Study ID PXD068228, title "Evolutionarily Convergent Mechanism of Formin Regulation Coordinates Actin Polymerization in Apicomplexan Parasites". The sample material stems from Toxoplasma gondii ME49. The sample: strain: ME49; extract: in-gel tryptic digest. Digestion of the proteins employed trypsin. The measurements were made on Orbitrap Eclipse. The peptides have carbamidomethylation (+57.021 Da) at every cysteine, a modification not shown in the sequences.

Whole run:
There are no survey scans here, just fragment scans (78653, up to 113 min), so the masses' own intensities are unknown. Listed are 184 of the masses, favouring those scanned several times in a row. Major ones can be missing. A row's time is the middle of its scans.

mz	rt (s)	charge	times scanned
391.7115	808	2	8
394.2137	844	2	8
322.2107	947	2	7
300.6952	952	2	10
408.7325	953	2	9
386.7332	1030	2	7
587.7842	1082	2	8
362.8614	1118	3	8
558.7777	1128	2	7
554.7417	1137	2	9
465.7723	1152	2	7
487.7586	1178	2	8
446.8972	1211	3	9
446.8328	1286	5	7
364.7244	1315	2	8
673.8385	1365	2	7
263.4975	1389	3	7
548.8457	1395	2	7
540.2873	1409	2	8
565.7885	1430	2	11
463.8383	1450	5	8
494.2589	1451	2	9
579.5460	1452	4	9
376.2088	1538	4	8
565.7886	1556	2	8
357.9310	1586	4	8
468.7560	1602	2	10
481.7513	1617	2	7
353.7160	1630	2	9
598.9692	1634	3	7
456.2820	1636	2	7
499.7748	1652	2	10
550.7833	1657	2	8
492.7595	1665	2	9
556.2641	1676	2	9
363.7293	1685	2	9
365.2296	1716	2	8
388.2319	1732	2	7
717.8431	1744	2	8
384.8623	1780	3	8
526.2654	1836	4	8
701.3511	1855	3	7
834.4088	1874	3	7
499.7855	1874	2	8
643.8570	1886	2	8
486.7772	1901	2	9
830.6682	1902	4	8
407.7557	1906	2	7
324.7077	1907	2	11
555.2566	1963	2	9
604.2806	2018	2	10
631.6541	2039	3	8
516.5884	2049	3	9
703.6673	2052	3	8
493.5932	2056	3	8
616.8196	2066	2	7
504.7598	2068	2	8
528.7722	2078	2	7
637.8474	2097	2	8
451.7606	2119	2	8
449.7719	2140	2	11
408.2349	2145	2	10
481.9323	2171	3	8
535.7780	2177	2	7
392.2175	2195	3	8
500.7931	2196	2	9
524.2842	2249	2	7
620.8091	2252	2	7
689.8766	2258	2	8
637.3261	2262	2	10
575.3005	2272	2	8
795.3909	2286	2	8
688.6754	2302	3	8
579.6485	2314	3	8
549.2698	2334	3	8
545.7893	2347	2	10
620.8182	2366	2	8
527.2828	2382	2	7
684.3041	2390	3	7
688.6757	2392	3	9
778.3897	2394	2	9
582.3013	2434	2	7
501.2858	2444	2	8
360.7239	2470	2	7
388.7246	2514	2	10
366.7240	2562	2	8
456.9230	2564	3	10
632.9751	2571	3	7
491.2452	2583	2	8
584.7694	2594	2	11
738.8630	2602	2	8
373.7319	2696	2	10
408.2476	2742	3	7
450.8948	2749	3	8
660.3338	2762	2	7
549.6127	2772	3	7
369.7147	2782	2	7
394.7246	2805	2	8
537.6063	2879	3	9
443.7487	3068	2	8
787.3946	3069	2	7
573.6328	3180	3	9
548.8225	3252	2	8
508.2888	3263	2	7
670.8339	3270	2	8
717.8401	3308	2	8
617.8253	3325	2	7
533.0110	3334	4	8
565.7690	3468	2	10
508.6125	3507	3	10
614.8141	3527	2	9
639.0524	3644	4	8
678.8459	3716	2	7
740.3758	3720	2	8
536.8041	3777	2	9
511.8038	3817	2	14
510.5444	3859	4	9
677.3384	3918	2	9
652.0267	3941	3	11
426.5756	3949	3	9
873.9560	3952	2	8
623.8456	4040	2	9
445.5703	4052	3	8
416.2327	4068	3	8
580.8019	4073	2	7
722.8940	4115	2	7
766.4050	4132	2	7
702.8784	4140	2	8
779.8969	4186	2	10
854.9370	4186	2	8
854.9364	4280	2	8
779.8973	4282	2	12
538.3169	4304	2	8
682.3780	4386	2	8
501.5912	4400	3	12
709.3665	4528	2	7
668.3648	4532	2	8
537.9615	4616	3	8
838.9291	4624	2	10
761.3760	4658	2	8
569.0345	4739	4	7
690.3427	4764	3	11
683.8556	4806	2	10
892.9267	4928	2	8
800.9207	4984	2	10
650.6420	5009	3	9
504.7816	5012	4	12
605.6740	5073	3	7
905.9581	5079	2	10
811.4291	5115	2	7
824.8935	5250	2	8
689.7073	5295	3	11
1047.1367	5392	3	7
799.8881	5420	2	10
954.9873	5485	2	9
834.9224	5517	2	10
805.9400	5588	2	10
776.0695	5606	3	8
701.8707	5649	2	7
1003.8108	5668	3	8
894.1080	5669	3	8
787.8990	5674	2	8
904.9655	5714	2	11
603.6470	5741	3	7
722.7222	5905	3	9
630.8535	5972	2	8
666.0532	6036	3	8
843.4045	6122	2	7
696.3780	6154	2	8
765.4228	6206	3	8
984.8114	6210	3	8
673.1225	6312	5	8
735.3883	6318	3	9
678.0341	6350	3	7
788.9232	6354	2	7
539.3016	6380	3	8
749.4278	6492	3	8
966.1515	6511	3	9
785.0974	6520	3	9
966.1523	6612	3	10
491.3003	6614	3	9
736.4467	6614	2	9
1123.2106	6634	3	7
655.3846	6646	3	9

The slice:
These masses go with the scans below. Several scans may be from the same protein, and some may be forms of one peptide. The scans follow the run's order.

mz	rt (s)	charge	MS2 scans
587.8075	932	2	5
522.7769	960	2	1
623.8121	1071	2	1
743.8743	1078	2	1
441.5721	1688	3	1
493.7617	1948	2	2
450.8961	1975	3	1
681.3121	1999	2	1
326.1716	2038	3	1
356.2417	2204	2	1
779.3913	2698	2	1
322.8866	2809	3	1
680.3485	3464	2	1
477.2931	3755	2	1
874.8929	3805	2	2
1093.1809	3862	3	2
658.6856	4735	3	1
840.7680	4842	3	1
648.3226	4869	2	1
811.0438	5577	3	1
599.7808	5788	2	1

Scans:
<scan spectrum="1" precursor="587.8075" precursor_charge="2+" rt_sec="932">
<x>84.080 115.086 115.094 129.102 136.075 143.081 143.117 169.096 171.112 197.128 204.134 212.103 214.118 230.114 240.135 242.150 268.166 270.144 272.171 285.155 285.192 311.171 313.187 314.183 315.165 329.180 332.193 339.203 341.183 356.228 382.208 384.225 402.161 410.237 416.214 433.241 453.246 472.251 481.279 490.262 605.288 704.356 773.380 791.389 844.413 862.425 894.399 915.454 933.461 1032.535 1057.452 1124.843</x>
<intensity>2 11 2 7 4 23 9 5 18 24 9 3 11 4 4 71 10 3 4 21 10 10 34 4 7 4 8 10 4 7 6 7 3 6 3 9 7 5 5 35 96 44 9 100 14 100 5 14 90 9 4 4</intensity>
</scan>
Suggested sequence: QLAAWDELTK [probable]
Source protein: PLU-1 family protein (TGRH88_004610, A0A7J6KE32)
Assigned peaks: 791.389 (y6) | 862.425 (y7) | 933.461 (y8) | 242.150 (b2) | 313.187 (b3) | 384.225 (b4) | 129.102 (y1-H2O) | 773.380 (y6-H2O) | 844.413 (y7-H2O) | 915.454 (y8-H2O) | 285.192 (a3) | 356.228 (a4) | 115.086 (internal AA-CO) | 143.081 (internal AA) | 84.080 (K-NH3 immonium)

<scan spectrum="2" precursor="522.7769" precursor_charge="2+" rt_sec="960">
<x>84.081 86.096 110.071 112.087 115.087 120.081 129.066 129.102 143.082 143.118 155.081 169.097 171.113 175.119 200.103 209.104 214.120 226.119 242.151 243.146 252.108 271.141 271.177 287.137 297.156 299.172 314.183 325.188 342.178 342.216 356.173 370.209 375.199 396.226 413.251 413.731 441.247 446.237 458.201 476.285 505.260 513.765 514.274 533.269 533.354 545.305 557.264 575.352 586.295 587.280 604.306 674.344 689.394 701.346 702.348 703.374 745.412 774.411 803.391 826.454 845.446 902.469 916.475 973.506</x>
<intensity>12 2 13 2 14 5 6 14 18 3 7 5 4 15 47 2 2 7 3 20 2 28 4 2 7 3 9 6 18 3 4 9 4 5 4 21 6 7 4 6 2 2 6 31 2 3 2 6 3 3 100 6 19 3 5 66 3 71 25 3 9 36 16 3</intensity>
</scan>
Suggested sequence: AAGAAVASAAER [confident]
Source protein: PLU-1 family protein (TGRH88_004610, A0A7J6KE32)
Assigned peaks: 175.119 (y1) | 375.199 (y3) | 446.237 (y4) | 533.269 (y5) | 604.306 (y6) | 703.374 (y7) | 774.411 (y8) | 845.446 (y9) | 902.469 (y10) | 973.506 (y11) | 143.082 (b2) | 200.103 (b3) | 271.141 (b4) | 342.178 (b5) | 441.247 (b6) | 287.137 (y2-NH3) | 586.295 (y6-H2O) | 587.280 (y6-NH3) | 115.087 (a2) | 243.146 (a4) | 314.183 (a5) | 413.251 (a6) | 129.066 (internal AG) | 143.118 (internal AV-CO) | 171.113 (internal AV) | 242.151 (internal AAV) | 299.172 (internal GAAV) | 112.087 (R-NH3 immonium)

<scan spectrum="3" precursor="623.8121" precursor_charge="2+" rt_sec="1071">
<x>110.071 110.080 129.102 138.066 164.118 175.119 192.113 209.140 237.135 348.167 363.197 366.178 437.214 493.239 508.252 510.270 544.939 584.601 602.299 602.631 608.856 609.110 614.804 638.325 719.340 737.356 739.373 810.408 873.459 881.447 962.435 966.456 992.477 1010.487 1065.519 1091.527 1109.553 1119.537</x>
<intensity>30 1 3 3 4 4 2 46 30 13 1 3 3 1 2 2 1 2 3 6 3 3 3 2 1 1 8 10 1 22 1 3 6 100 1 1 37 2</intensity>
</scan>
Suggested sequence: HVEAATQFTSR [confident]
Source protein: PLU-1 family protein (TGRH88_004610, A0A7J6KE32)
Assigned peaks: 175.119 (y1) | 363.197 (y3) | 510.270 (y4) | 638.325 (y5) | 739.373 (y6) | 810.408 (y7) | 881.447 (y8) | 1010.487 (y9) | 1109.553 (y10) | 237.135 (b2) | 366.178 (b3) | 437.214 (b4) | 508.252 (b5) | 737.356 (b7) | 493.239 (b9++) | 992.477 (y9-H2O) | 348.167 (b3-H2O) | 719.340 (b7-H2O) | 209.140 (a2) | 614.804 (prec-H2O++) | 110.071 (H immonium)

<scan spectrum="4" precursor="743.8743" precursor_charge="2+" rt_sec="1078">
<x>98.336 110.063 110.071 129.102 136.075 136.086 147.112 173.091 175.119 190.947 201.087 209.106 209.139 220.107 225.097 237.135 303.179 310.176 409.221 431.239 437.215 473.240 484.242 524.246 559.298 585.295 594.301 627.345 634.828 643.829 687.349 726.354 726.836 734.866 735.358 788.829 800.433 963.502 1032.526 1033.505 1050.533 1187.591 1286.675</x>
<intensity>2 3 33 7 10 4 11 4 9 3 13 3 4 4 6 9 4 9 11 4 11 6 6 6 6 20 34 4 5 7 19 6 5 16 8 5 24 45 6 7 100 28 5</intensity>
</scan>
Suggested sequence: AEVHSYLQQQQR [confident]
Source protein: PLU-1 family protein (TGRH88_004610, A0A7J6KE32)
Assigned peaks: 175.119 (y1) | 303.179 (y2) | 431.239 (y3) | 559.298 (y4) | 687.349 (y5) | 800.433 (y6) | 963.502 (y7) | 1050.533 (y8) | 1187.591 (y9) | 594.301 (y9++) | 1286.675 (y10) | 643.829 (y10++) | 201.087 (b2) | 437.215 (b4) | 524.246 (b5) | 1032.526 (y8-H2O) | 1033.505 (y8-NH3) | 585.295 (y9-H2O++) | 634.828 (y10-H2O++) | 173.091 (a2) | 409.221 (a4) | 734.866 (prec-H2O++) | 735.358 (prec-NH3++) | 209.139 (internal VH-CO) | 225.097 (internal HS) | 237.135 (internal VH) | 110.071 (H immonium) | 136.075 (Y immonium)

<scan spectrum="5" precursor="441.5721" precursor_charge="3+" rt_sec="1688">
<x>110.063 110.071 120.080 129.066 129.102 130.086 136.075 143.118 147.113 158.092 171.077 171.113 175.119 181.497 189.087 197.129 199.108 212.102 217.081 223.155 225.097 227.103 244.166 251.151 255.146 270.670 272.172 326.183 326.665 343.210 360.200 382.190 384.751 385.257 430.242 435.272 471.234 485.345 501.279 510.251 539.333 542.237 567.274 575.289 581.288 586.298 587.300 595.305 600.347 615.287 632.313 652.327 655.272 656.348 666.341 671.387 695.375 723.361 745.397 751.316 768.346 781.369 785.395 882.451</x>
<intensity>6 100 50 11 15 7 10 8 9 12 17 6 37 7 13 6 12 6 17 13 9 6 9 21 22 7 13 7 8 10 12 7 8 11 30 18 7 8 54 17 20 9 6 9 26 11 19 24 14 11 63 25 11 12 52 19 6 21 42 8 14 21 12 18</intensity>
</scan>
Suggested sequence: HLMQAAAVASAPR [confident]
Source protein: PLU-1 family protein (TGRH88_004610, A0A7J6KE32)
Assigned peaks: 175.119 (y1) | 272.172 (y2) | 343.210 (y3) | 430.242 (y4) | 501.279 (y5) | 600.347 (y6) | 671.387 (y7) | 251.151 (b2) | 382.190 (b3) | 510.251 (b4) | 581.288 (b5) | 652.327 (b6) | 326.665 (b6++) | 723.361 (b7) | 158.092 (y1-NH3) | 255.146 (y2-NH3) | 326.183 (y3-NH3) | 223.155 (a2) | 143.118 (internal AV-CO) | 171.113 (internal AV) | 110.071 (H immonium)

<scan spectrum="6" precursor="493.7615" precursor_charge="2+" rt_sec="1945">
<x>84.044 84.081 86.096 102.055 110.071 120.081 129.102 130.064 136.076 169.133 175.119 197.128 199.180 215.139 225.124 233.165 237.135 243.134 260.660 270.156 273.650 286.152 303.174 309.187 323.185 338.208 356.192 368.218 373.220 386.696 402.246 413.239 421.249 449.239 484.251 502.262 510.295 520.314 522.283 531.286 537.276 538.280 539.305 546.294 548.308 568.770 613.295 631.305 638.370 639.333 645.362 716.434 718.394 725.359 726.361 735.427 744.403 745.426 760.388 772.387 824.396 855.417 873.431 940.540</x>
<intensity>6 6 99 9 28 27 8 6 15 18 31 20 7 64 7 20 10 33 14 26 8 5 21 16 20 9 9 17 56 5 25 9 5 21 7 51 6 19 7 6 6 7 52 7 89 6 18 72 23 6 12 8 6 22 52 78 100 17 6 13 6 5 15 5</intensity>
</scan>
Suggested sequence: ELLEEPTR [confident]
Source protein: PLU-1 family protein (TGRH88_004610, A0A7J6KE32)
Assigned peaks: 175.119 (y1) | 373.220 (y3) | 502.262 (y4) | 631.305 (y5) | 243.134 (b2) | 356.192 (y3-NH3) | 484.251 (y4-H2O) | 613.295 (y5-H2O) | 225.124 (b2-H2O) | 338.208 (b3-H2O) | 102.055 (a1) | 215.139 (a2) | 84.044 (E-H2O immonium) | 86.096 (L/I immonium)

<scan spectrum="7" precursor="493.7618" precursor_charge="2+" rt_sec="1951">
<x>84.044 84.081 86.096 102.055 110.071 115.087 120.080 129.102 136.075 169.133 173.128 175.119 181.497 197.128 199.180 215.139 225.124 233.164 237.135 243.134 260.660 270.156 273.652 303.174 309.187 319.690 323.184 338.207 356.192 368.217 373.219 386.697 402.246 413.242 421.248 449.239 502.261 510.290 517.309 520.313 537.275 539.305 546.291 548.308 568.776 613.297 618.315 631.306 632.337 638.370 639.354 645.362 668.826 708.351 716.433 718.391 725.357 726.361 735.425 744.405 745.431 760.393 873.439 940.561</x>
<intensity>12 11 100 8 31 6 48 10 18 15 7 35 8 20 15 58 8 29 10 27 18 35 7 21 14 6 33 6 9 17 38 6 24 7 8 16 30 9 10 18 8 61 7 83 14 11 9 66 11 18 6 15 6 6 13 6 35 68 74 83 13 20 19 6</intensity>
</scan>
The same precursor as scan 6 and at about the same time. The peaks in common include scan 6's b2, y1, y3, y4 and y5.
Suggested sequence: ELLEEPTR [confident]
Source protein: PLU-1 family protein (TGRH88_004610, A0A7J6KE32)
Assigned peaks: 175.119 (y1) | 373.219 (y3) | 502.261 (y4) | 631.306 (y5) | 243.134 (b2) | 356.192 (y3-NH3) | 613.297 (y5-H2O) | 225.124 (b2-H2O) | 338.207 (b3-H2O) | 102.055 (a1) | 215.139 (a2) | 84.044 (E-H2O immonium) | 86.096 (L/I immonium)

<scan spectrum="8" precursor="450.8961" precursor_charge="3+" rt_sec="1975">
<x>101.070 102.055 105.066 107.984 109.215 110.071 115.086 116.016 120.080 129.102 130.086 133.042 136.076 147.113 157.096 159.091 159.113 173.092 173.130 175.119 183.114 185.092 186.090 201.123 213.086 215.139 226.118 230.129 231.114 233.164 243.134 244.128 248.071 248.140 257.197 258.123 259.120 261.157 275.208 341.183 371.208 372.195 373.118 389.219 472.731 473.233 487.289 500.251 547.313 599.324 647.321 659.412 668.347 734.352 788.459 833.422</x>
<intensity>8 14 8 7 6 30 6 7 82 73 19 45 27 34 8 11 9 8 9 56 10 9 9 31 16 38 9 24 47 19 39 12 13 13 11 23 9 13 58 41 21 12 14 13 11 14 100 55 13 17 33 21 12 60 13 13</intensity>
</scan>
Suggested sequence: QFLEVSCPDKK [confident]
Source protein: PLU-1 family protein (TGRH88_004610, A0A7J6KE32)
Assigned peaks: 147.113 (y1) | 275.208 (y2) | 487.289 (y4) | 647.321 (y5) | 734.352 (y6) | 833.422 (y7) | 389.219 (b3) | 129.102 (y1-H2O) | 130.086 (y1-NH3) | 257.197 (y2-H2O) | 472.731 (y8-H2O++) | 258.123 (b2-H2O) | 371.208 (b3-H2O) | 372.195 (b3-NH3) | 500.251 (b4-H2O) | 599.324 (b5-H2O) | 101.070 (a1) | 248.140 (a2) | 185.092 (internal PD-CO) | 213.086 (internal PD) | 215.139 (internal LE-CO) | 243.134 (internal LE) | 244.128 (internal DK) | 248.071 (internal SC) | 341.183 (internal PDK) | 373.118 (internal CPD) | 102.055 (E immonium) | 120.080 (F immonium) | 133.042 (C(cam) immonium)

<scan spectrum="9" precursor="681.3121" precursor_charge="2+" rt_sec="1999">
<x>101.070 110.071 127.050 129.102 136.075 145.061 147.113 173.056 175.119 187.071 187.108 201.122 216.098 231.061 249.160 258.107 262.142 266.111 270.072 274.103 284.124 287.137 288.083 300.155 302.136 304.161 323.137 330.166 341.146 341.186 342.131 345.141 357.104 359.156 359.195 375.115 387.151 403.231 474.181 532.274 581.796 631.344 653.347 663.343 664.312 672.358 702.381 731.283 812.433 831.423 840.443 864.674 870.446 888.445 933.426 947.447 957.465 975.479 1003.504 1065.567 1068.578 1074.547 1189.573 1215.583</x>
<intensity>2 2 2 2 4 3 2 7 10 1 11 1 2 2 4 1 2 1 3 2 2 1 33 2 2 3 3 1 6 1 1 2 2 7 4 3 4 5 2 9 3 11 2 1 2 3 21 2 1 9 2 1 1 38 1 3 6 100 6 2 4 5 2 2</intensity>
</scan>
Suggested sequence: GDDVSGEAVEVER [confident]
Source protein: PLU-1 family protein (TGRH88_004610, A0A7J6KE32)
Assigned peaks: 175.119 (y1) | 304.161 (y2) | 403.231 (y3) | 532.274 (y4) | 631.344 (y5) | 702.381 (y6) | 831.423 (y7) | 888.445 (y8) | 975.479 (y9) | 1074.547 (y10) | 1189.573 (y11) | 173.056 (b2) | 288.083 (b3) | 387.151 (b4) | 474.181 (b5) | 731.283 (b8) | 287.137 (y2-NH3) | 957.465 (y9-H2O) | 270.072 (b3-H2O) | 145.061 (a2) | 359.156 (a4) | 187.071 (internal GE) | 187.108 (internal VS) | 231.061 (internal DD) | 258.107 (internal GEA) | 274.103 (internal SGE) | 284.124 (internal DVS-H2O) | 300.155 (internal EAV) | 302.136 (internal DVS) | 345.141 (internal SGEA)

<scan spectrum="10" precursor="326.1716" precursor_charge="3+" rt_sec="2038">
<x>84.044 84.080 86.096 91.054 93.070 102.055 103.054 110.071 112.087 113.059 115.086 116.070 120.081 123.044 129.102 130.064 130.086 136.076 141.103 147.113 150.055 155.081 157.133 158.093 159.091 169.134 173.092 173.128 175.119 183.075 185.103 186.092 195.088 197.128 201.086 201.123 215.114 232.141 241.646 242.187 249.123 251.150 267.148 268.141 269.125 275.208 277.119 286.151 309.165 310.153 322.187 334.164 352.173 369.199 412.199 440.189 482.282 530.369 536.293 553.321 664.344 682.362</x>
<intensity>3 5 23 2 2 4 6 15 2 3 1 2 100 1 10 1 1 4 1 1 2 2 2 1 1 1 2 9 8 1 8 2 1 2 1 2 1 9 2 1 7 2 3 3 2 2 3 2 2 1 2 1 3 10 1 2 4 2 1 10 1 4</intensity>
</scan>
Suggested sequence: FFEALHGR [confident]
Source protein: PLU-1 family protein (TGRH88_004610, A0A7J6KE32)
Assigned peaks: 175.119 (y1) | 232.141 (y2) | 369.199 (y3) | 185.103 (y3++) | 482.282 (y4) | 241.646 (y4++) | 553.321 (y5) | 682.362 (y6) | 158.093 (y1-NH3) | 215.114 (y2-NH3) | 352.173 (y3-NH3) | 536.293 (y5-NH3) | 267.148 (a2) | 173.092 (internal EA-CO) | 183.075 (internal EA-H2O) | 195.088 (internal HG) | 201.086 (internal EA) | 249.123 (internal FE-CO) | 251.150 (internal LH) | 277.119 (internal FE) | 322.187 (internal ALH) | 84.044 (E-H2O immonium) | 86.096 (L/I immonium) | 102.055 (E immonium) | 110.071 (H immonium) | 112.087 (R-NH3 immonium) | 120.081 (F immonium)

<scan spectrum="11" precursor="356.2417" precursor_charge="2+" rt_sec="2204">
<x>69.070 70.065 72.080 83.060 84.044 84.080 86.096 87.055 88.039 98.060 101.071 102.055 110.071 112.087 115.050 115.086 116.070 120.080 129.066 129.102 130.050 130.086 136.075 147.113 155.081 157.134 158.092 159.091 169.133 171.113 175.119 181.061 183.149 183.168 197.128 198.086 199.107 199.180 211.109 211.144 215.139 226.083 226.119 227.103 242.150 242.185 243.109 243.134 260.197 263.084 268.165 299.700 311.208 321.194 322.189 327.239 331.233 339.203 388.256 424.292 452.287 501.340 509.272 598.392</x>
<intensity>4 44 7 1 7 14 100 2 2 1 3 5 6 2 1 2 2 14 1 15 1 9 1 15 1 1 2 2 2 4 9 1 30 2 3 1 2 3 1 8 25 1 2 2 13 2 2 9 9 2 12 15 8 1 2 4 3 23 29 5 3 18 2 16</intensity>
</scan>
Suggested sequence: IPIGALK [probable]
Source protein: PLU-1 family protein (TGRH88_004610, A0A7J6KE32)
Assigned peaks: 147.113 (y1) | 260.197 (y2) | 331.233 (y3) | 388.256 (y4) | 501.340 (y5) | 598.392 (y6) | 299.700 (y6++) | 211.144 (b2) | 452.287 (b5) | 129.102 (y1-H2O) | 130.086 (y1-NH3) | 242.185 (y2-H2O) | 183.149 (a2) | 424.292 (a5) | 101.071 (internal GA-CO) | 129.066 (internal GA) | 171.113 (internal IG) | 242.150 (internal IGA) | 268.165 (internal PIG) | 339.203 (internal PIGA) | 70.065 (P immonium) | 84.080 (K-NH3 immonium) | 86.096 (L/I immonium)

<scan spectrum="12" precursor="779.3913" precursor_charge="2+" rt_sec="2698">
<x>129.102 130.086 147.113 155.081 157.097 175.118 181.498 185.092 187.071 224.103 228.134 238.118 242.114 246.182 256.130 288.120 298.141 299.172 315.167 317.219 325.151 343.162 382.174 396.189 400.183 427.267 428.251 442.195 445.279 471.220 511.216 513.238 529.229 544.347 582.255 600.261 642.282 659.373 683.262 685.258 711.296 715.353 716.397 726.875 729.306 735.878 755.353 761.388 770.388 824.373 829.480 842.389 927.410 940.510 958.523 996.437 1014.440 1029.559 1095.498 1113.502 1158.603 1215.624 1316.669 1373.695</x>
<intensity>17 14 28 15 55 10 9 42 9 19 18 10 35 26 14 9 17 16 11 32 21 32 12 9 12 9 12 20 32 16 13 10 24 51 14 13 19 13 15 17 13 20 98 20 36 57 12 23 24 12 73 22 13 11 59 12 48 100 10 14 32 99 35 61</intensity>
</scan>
Suggested sequence: SPGTGEAEIGDVQAVK [confident]
Source protein: PLU-1 family protein (TGRH88_004610, A0A7J6KE32)
Assigned peaks: 147.113 (y1) | 246.182 (y2) | 317.219 (y3) | 445.279 (y4) | 544.347 (y5) | 659.373 (y6) | 716.397 (y7) | 829.480 (y8) | 958.523 (y9) | 1029.559 (y10) | 1158.603 (y11) | 1215.624 (y12) | 1316.669 (y13) | 1373.695 (y14) | 735.878 (y15++) | 185.092 (b2) | 242.114 (b3) | 343.162 (b4) | 400.183 (b5) | 529.229 (b6) | 600.261 (b7) | 729.306 (b8) | 842.389 (b9) | 1014.440 (b11) | 1113.502 (b12) | 129.102 (y1-H2O) | 130.086 (y1-NH3) | 427.267 (y4-H2O) | 428.251 (y4-NH3) | 940.510 (y9-H2O) | 726.875 (y15-H2O++) | 224.103 (b3-H2O) | 325.151 (b4-H2O) | 382.174 (b5-H2O) | 511.216 (b6-H2O) | 582.255 (b7-H2O) | 711.296 (b8-H2O) | 824.373 (b9-H2O) | 996.437 (b11-H2O) | 1095.498 (b12-H2O) | 157.097 (a2) | 315.167 (a4) | 770.388 (prec-H2O++) | 155.081 (internal PG) | 187.071 (internal GE) | 228.134 (internal VQ) | 238.118 (internal PGT-H2O) | 256.130 (internal PGT) | 288.120 (internal TGE) | 299.172 (internal VQA) | 442.195 (internal PGTGE)

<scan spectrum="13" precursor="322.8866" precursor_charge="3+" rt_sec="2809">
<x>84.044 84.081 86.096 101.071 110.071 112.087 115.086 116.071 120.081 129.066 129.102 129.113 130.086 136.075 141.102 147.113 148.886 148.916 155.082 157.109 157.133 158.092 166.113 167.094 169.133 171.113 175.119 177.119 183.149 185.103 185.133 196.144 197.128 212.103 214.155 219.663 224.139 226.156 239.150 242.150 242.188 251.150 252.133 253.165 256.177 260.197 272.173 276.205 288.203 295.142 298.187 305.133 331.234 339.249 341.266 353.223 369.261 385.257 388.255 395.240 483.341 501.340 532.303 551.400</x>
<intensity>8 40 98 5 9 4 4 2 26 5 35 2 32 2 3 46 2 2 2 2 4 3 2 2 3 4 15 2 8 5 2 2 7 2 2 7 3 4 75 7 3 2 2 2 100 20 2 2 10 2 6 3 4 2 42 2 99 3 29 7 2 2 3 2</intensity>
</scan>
Against scan 11, the neutral mass is about 255.17 Da heavier. Recurring here: that scan's y1, y2, y3, y4 and y5.
Suggested sequence: VRIPIGALK [confident]
Source protein: PLU-1 family protein (TGRH88_004610, A0A7J6KE32)
Assigned peaks: 147.113 (y1) | 260.197 (y2) | 331.234 (y3) | 388.255 (y4) | 501.340 (y5) | 256.177 (b2) | 369.261 (b3) | 185.133 (b3++) | 129.102 (y1-H2O) | 130.086 (y1-NH3) | 242.188 (y2-H2O) | 239.150 (b2-NH3) | 120.081 (b2-NH3++) | 341.266 (a3) | 101.071 (internal GA-CO) | 129.066 (internal GA) | 171.113 (internal IG) | 242.150 (internal IGA) | 84.081 (K-NH3 immonium) | 86.096 (L/I immonium) | 112.087 (R-NH3 immonium) | 129.113 (R immonium)

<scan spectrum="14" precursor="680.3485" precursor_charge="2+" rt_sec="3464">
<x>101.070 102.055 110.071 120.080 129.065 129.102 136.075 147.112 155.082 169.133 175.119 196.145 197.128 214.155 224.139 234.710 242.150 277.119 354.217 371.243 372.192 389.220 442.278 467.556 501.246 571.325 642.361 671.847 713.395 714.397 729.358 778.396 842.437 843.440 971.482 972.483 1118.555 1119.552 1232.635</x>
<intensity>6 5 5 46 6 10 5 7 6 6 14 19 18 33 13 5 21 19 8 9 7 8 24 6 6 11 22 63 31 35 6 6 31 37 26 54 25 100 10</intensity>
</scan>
Suggested sequence: QLFEEAAEAPVR [confident]
Source protein: PLU-1 family protein (TGRH88_004610, A0A7J6KE32)
Assigned peaks: 175.119 (y1) | 371.243 (y3) | 442.278 (y4) | 571.325 (y5) | 642.361 (y6) | 713.395 (y7) | 842.437 (y8) | 971.482 (y9) | 1118.555 (y10) | 242.150 (b2) | 389.220 (b3) | 354.217 (y3-NH3) | 224.139 (b2-H2O) | 372.192 (b3-NH3) | 101.070 (a1) | 214.155 (a2) | 671.847 (prec-NH3++) | 169.133 (internal PV-CO) | 197.128 (internal PV) | 277.119 (internal FE) | 102.055 (E immonium) | 120.080 (F immonium)

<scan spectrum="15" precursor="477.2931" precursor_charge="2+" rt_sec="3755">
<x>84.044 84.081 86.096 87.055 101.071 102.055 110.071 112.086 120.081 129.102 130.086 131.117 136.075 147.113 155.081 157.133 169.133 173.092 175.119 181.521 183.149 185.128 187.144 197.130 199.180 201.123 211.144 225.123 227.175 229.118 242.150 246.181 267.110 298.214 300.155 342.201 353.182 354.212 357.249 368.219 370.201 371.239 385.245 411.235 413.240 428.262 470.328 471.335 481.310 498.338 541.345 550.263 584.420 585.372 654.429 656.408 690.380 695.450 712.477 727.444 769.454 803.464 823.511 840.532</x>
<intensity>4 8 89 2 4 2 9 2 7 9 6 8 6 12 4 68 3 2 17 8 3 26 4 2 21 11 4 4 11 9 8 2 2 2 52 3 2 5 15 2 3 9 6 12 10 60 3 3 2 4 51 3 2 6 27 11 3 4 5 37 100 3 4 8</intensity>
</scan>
Suggested sequence: AIDLIGPVR [confident]
Source protein: PLU-1 family protein (TGRH88_004610, A0A7J6KE32)
Assigned peaks: 175.119 (y1) | 371.239 (y3) | 428.262 (y4) | 541.345 (y5) | 654.429 (y6) | 769.454 (y7) | 185.128 (b2) | 300.155 (b3) | 413.240 (b4) | 354.212 (y3-NH3) | 411.235 (y4-NH3) | 157.133 (a2) | 385.245 (a4) | 155.081 (internal GP) | 169.133 (internal PV-CO) | 197.130 (internal PV) | 199.180 (internal LI-CO) | 201.123 (internal ID-CO) | 227.175 (internal LI) | 229.118 (internal ID) | 342.201 (internal IDL) | 86.096 (L/I immonium) | 112.086 (R-NH3 immonium)

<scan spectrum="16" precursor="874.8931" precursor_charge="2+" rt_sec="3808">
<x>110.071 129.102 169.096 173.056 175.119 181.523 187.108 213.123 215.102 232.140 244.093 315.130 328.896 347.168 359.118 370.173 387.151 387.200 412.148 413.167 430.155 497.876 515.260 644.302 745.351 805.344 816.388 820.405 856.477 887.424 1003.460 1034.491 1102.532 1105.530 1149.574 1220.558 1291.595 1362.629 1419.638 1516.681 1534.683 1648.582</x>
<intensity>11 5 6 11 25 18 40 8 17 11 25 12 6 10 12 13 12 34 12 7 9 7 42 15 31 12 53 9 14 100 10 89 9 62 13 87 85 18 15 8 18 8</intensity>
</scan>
Suggested sequence: DVDGAADAFAATEGAPDR [confident]
Source protein: PLU-1 family protein (TGRH88_004610, A0A7J6KE32)
Assigned peaks: 175.119 (y1) | 387.200 (y3) | 515.260 (y5) | 644.302 (y6) | 745.351 (y7) | 816.388 (y8) | 887.424 (y9) | 1034.491 (y10) | 1105.530 (y11) | 1220.558 (y12) | 1291.595 (y13) | 1362.629 (y14) | 1534.683 (y16) | 215.102 (b2) | 387.151 (b4) | 370.173 (y3-NH3) | 1516.681 (y16-H2O) | 187.108 (a2) | 169.096 (internal AP) | 173.056 (internal DG) | 244.093 (internal DGA) | 315.130 (internal DGAA)

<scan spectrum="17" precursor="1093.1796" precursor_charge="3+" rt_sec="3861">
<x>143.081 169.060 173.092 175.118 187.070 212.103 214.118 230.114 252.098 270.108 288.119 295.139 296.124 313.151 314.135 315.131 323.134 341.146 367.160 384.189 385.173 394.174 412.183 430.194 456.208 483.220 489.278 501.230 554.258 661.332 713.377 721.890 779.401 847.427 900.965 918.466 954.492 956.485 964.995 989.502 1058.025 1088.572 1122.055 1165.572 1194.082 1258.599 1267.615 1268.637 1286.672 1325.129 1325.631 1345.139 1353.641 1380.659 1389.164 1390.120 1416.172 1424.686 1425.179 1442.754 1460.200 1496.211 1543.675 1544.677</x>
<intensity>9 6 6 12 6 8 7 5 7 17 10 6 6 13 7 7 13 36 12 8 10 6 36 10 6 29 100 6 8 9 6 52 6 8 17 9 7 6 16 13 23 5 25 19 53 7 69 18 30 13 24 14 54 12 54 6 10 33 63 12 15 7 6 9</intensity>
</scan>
Suggested sequence: EGTAAAAGDFGSGAGEQGSVDRPTVAASVGDSGLGR [confident]
Source protein: PLU-1 family protein (TGRH88_004610, A0A7J6KE32)
Assigned peaks: 175.118 (y1) | 489.278 (y5) | 661.332 (y7) | 847.427 (y9) | 918.466 (y10) | 989.502 (y11) | 1088.572 (y12) | 1286.672 (y14) | 721.890 (y15++) | 779.401 (y16++) | 900.965 (y19++) | 964.995 (y20++) | 1058.025 (y22++) | 1122.055 (y24++) | 1165.572 (y25++) | 1194.082 (y26++) | 1267.615 (y27++) | 1325.129 (y28++) | 1353.641 (y29++) | 1389.164 (y30++) | 1424.686 (y31++) | 1460.200 (y32++) | 187.070 (b2) | 288.119 (b3) | 430.194 (b5) | 501.230 (b6) | 713.377 (y15-NH3++) | 956.485 (y20-NH3++) | 1345.139 (y29-NH3++) | 1416.172 (y31-NH3++) | 169.060 (b2-H2O) | 270.108 (b3-H2O) | 341.146 (b4-H2O) | 412.183 (b5-H2O) | 483.220 (b6-H2O) | 554.258 (b7-H2O) | 143.081 (internal AA) | 173.092 (internal TA) | 212.103 (internal GTA-H2O) | 214.118 (internal AAA) | 230.114 (internal GTA) | 315.131 (internal GEQ) | 1325.631 (y28++ 13C) | 1425.179 (y31++ 13C)

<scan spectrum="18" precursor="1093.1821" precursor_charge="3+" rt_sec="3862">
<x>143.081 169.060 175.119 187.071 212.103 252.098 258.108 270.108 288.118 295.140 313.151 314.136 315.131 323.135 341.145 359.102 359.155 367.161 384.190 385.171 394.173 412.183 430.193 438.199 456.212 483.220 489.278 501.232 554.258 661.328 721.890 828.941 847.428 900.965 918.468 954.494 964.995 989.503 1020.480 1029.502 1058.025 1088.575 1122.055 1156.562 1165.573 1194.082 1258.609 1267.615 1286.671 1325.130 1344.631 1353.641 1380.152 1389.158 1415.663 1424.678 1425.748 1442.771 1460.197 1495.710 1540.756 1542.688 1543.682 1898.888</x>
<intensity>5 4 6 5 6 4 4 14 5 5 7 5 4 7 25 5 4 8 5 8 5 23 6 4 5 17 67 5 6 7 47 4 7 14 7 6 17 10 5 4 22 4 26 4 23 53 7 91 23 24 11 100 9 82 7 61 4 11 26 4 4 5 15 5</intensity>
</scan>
The same precursor as scan 17 and at about the same time. Recurring here: scan 17's y25++, y26++, y27++, y28++, y29++, y30++, y31++ and y32++.
Suggested sequence: EGTAAAAGDFGSGAGEQGSVDRPTVAASVGDSGLGR [confident]
Source protein: PLU-1 family protein (TGRH88_004610, A0A7J6KE32)
Assigned peaks: 175.119 (y1) | 489.278 (y5) | 661.328 (y7) | 847.428 (y9) | 918.468 (y10) | 989.503 (y11) | 1088.575 (y12) | 1286.671 (y14) | 1442.771 (y15) | 721.890 (y15++) | 828.941 (y17++) | 900.965 (y19++) | 964.995 (y20++) | 1058.025 (y22++) | 1122.055 (y24++) | 1165.573 (y25++) | 1194.082 (y26++) | 1267.615 (y27++) | 1325.130 (y28++) | 1353.641 (y29++) | 1389.158 (y30++) | 1424.678 (y31++) | 1460.197 (y32++) | 1495.710 (y33++) | 187.071 (b2) | 288.118 (b3) | 359.155 (b4) | 430.193 (b5) | 501.232 (b6) | 1425.748 (y15-NH3) | 1156.562 (y25-H2O++) | 1258.609 (y27-H2O++) | 1344.631 (y29-H2O++) | 1380.152 (y30-H2O++) | 1415.663 (y31-H2O++) | 169.060 (b2-H2O) | 270.108 (b3-H2O) | 341.145 (b4-H2O) | 412.183 (b5-H2O) | 483.220 (b6-H2O) | 554.258 (b7-H2O) | 143.081 (internal AA) | 258.108 (internal EQ) | 315.131 (internal GEQ)

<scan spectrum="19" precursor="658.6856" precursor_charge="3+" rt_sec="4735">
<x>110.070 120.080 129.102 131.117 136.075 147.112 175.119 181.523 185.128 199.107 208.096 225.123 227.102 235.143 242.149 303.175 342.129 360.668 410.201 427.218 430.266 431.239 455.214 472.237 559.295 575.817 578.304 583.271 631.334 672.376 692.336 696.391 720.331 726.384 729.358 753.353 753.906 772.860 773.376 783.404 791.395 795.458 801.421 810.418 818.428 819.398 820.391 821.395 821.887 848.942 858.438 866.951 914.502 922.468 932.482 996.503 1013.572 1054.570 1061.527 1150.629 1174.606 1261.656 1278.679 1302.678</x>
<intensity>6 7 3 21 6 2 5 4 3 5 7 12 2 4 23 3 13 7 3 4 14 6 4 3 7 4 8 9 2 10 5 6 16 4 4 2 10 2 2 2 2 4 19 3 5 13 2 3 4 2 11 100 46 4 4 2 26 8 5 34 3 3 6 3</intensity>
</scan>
Suggested sequence: LQPEDLQHVLELQQQR [confident]
Source protein: PLU-1 family protein (TGRH88_004610, A0A7J6KE32)
Assigned peaks: 175.119 (y1) | 303.175 (y2) | 431.239 (y3) | 559.295 (y4) | 672.376 (y5) | 801.421 (y6) | 914.502 (y7) | 1013.572 (y8) | 1150.629 (y9) | 575.817 (y9++) | 1278.679 (y10) | 696.391 (y11++) | 753.906 (y12++) | 818.428 (y13++) | 866.951 (y14++) | 242.149 (b2) | 583.271 (b5) | 1302.678 (b11) | 783.404 (y6-H2O) | 1261.656 (y10-NH3) | 631.334 (y10-NH3++) | 858.438 (y14-NH3++) | 922.468 (y15-NH3++) | 225.123 (b2-NH3) | 472.237 (b8-H2O++) | 578.304 (b10-H2O++) | 199.107 (internal PE-CO) | 227.102 (internal PE) | 342.129 (internal PED) | 455.214 (internal PEDL) | 720.331 (internal PEDLQH) | 110.070 (H immonium)

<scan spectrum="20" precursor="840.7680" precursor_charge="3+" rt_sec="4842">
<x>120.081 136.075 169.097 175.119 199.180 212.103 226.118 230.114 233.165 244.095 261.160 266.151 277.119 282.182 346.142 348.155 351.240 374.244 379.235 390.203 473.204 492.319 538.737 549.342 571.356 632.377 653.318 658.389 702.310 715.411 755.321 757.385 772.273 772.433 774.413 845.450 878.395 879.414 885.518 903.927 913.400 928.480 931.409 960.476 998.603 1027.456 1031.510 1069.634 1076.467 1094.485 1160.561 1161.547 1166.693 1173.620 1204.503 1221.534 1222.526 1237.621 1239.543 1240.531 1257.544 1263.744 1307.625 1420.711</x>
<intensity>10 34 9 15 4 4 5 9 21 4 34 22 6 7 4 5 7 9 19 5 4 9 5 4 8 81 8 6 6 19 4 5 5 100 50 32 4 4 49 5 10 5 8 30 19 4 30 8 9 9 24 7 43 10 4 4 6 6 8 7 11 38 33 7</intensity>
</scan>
Suggested sequence: TQTDQQAGTYYPPALIGGSPTVVR [probable]
Source protein: PLU-1 family protein (TGRH88_004610, A0A7J6KE32)
Assigned peaks: 175.119 (y1) | 571.356 (y5) | 658.389 (y6) | 715.411 (y7) | 772.433 (y8) | 885.518 (y9) | 998.603 (y10) | 1069.634 (y11) | 1166.693 (y12) | 1263.744 (y13) | 632.377 (y13++) | 230.114 (b2) | 702.310 (b6) | 931.409 (b9) | 1094.485 (b10) | 1257.544 (b11) | 212.103 (b2-H2O) | 913.400 (b9-H2O) | 1076.467 (b10-H2O) | 169.097 (internal PA) | 244.095 (internal DQ) | 266.151 (internal PPA) | 282.182 (internal PAL) | 379.235 (internal PPAL) | 492.319 (internal PPALI) | 549.342 (internal PPALIG) | 136.075 (Y immonium)

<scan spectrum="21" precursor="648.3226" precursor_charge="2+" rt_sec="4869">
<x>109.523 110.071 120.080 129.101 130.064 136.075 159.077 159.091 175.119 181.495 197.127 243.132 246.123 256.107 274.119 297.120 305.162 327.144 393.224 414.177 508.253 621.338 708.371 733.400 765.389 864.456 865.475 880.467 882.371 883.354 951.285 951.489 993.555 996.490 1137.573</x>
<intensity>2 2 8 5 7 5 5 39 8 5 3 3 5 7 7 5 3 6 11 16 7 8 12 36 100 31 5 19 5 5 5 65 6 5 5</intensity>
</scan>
Suggested sequence: ASWSVGSLDAFR [confident]
Source protein: PLU-1 family protein (TGRH88_004610, A0A7J6KE32)
Assigned peaks: 175.119 (y1) | 393.224 (y3) | 508.253 (y4) | 621.338 (y5) | 708.371 (y6) | 765.389 (y7) | 864.456 (y8) | 951.489 (y9) | 1137.573 (y10) | 159.077 (b2) | 305.162 (y2-NH3) | 327.144 (b3-H2O) | 414.177 (b4-H2O) | 246.123 (internal SW-CO) | 256.107 (internal SW-H2O) | 274.119 (internal SW) | 120.080 (F immonium) | 159.091 (W immonium)

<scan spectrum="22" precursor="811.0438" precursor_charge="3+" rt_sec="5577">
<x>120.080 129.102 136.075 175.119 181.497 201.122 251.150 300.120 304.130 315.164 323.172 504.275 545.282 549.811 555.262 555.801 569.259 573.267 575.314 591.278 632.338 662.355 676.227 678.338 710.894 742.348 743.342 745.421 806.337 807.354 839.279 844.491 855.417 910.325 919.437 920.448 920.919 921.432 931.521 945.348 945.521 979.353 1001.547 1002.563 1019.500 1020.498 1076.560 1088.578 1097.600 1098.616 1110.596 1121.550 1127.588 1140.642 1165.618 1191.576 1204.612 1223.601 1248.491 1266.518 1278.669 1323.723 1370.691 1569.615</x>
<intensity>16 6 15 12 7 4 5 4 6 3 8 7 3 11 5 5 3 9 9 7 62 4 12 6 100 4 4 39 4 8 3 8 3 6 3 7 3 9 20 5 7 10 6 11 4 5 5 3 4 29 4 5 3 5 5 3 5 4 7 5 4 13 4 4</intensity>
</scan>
Suggested sequence: SSFPTAPSDTCDYASVLGATLDR [probable]
Source protein: PLU-1 family protein (TGRH88_004610, A0A7J6KE32)
Assigned peaks: 175.119 (y1) | 504.275 (y4) | 575.314 (y5) | 632.338 (y6) | 745.421 (y7) | 844.491 (y8) | 931.521 (y9) | 1002.563 (y10) | 1165.618 (y11) | 920.919 (y17++) | 591.278 (b6) | 304.130 (b3-H2O) | 573.267 (b6-H2O) | 1248.491 (b12-H2O) | 1569.615 (b15-H2O) | 300.120 (internal PSD) | 569.259 (internal PTAPSD) | 676.227 (internal PSDTCD) | 120.080 (F immonium) | 136.075 (Y immonium)

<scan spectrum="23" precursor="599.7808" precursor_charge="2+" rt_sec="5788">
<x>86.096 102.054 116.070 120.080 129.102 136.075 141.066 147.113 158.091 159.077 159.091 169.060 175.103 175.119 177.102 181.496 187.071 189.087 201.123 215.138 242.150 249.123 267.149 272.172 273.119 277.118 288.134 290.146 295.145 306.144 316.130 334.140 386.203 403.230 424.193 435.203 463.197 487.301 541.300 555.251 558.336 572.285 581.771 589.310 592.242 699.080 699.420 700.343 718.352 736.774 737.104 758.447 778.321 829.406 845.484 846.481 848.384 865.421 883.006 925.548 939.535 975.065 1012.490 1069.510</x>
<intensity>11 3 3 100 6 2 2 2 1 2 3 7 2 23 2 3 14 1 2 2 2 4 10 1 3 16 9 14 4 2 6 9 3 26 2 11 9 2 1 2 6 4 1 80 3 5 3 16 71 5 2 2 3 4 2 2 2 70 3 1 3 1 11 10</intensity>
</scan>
Suggested sequence: EGFFEWLDR [confident]
Source protein: PLU-1 family protein (TGRH88_004610, A0A7J6KE32)
Assigned peaks: 175.119 (y1) | 290.146 (y2) | 403.230 (y3) | 589.310 (y4) | 718.352 (y5) | 865.421 (y6) | 1012.490 (y7) | 1069.510 (y8) | 187.071 (b2) | 334.140 (b3) | 158.091 (y1-NH3) | 273.119 (y2-NH3) | 386.203 (y3-NH3) | 572.285 (y4-NH3) | 700.343 (y5-H2O) | 169.060 (b2-H2O) | 316.130 (b3-H2O) | 463.197 (b4-H2O) | 592.242 (b5-H2O) | 778.321 (b6-H2O) | 102.054 (a1) | 159.077 (a2) | 306.144 (a3) | 249.123 (internal FE-CO) | 267.149 (internal FF-CO) | 277.118 (internal FE) | 295.145 (internal FF) | 86.096 (L/I immonium) | 120.080 (F immonium) | 159.091 (W immonium)

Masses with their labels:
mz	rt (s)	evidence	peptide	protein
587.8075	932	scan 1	QLAAWDELTK	PLU-1 family protein (A0A7J6KE32)
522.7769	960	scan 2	AAGAAVASAAER	PLU-1 family protein (A0A7J6KE32)
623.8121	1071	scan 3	HVEAATQFTSR	PLU-1 family protein (A0A7J6KE32)
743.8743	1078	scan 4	AEVHSYLQQQQR	PLU-1 family protein (A0A7J6KE32)
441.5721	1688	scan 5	HLMQAAAVASAPR	PLU-1 family protein (A0A7J6KE32)
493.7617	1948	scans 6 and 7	ELLEEPTR	PLU-1 family protein (A0A7J6KE32)
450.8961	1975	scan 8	QFLEVSCPDKK	PLU-1 family protein (A0A7J6KE32)
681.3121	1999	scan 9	GDDVSGEAVEVER	PLU-1 family protein (A0A7J6KE32)
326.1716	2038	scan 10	FFEALHGR	PLU-1 family protein (A0A7J6KE32)
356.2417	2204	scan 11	IPIGALK	PLU-1 family protein (A0A7J6KE32)
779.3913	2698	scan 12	SPGTGEAEIGDVQAVK	PLU-1 family protein (A0A7J6KE32)
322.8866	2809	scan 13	VRIPIGALK	PLU-1 family protein (A0A7J6KE32)
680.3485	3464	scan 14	QLFEEAAEAPVR	PLU-1 family protein (A0A7J6KE32)
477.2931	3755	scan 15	AIDLIGPVR	PLU-1 family protein (A0A7J6KE32)
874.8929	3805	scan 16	DVDGAADAFAATEGAPDR	PLU-1 family protein (A0A7J6KE32)
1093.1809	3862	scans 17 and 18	EGTAAAAGDFGSGAGEQGSVDRPTVAASVGDSGLGR	PLU-1 family protein (A0A7J6KE32)
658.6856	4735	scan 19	LQPEDLQHVLELQQQR	PLU-1 family protein (A0A7J6KE32)
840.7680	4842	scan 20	TQTDQQAGTYYPPALIGGSPTVVR	PLU-1 family protein (A0A7J6KE32)
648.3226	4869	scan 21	ASWSVGSLDAFR	PLU-1 family protein (A0A7J6KE32)
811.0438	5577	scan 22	SSFPTAPSDTCDYASVLGATLDR	PLU-1 family protein (A0A7J6KE32)
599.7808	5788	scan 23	EGFFEWLDR	PLU-1 family protein (A0A7J6KE32)

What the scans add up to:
- Scans 1, 2, 3, 4, 5, 6, 7, 8, 9, 10, 11, 12, 13, 14, 15, 16, 17, 18, 19, 20, 21, 22 and 23: 21 peptides of PLU-1 family protein (TGRH88_004610, A0A7J6KE32). These scans cover residues 730-752, 1097-1105, 1241-1251, 1393-1400, 1447-1457, 1465-1488, 1493-1508, 1510-1545, 1556-1571, 1638-1646, 1712-1753, 1802-1818, 1824-1836, 1880-1892, 1994-2003, 2041-2052 and 2058-2069 of its 8088 residues.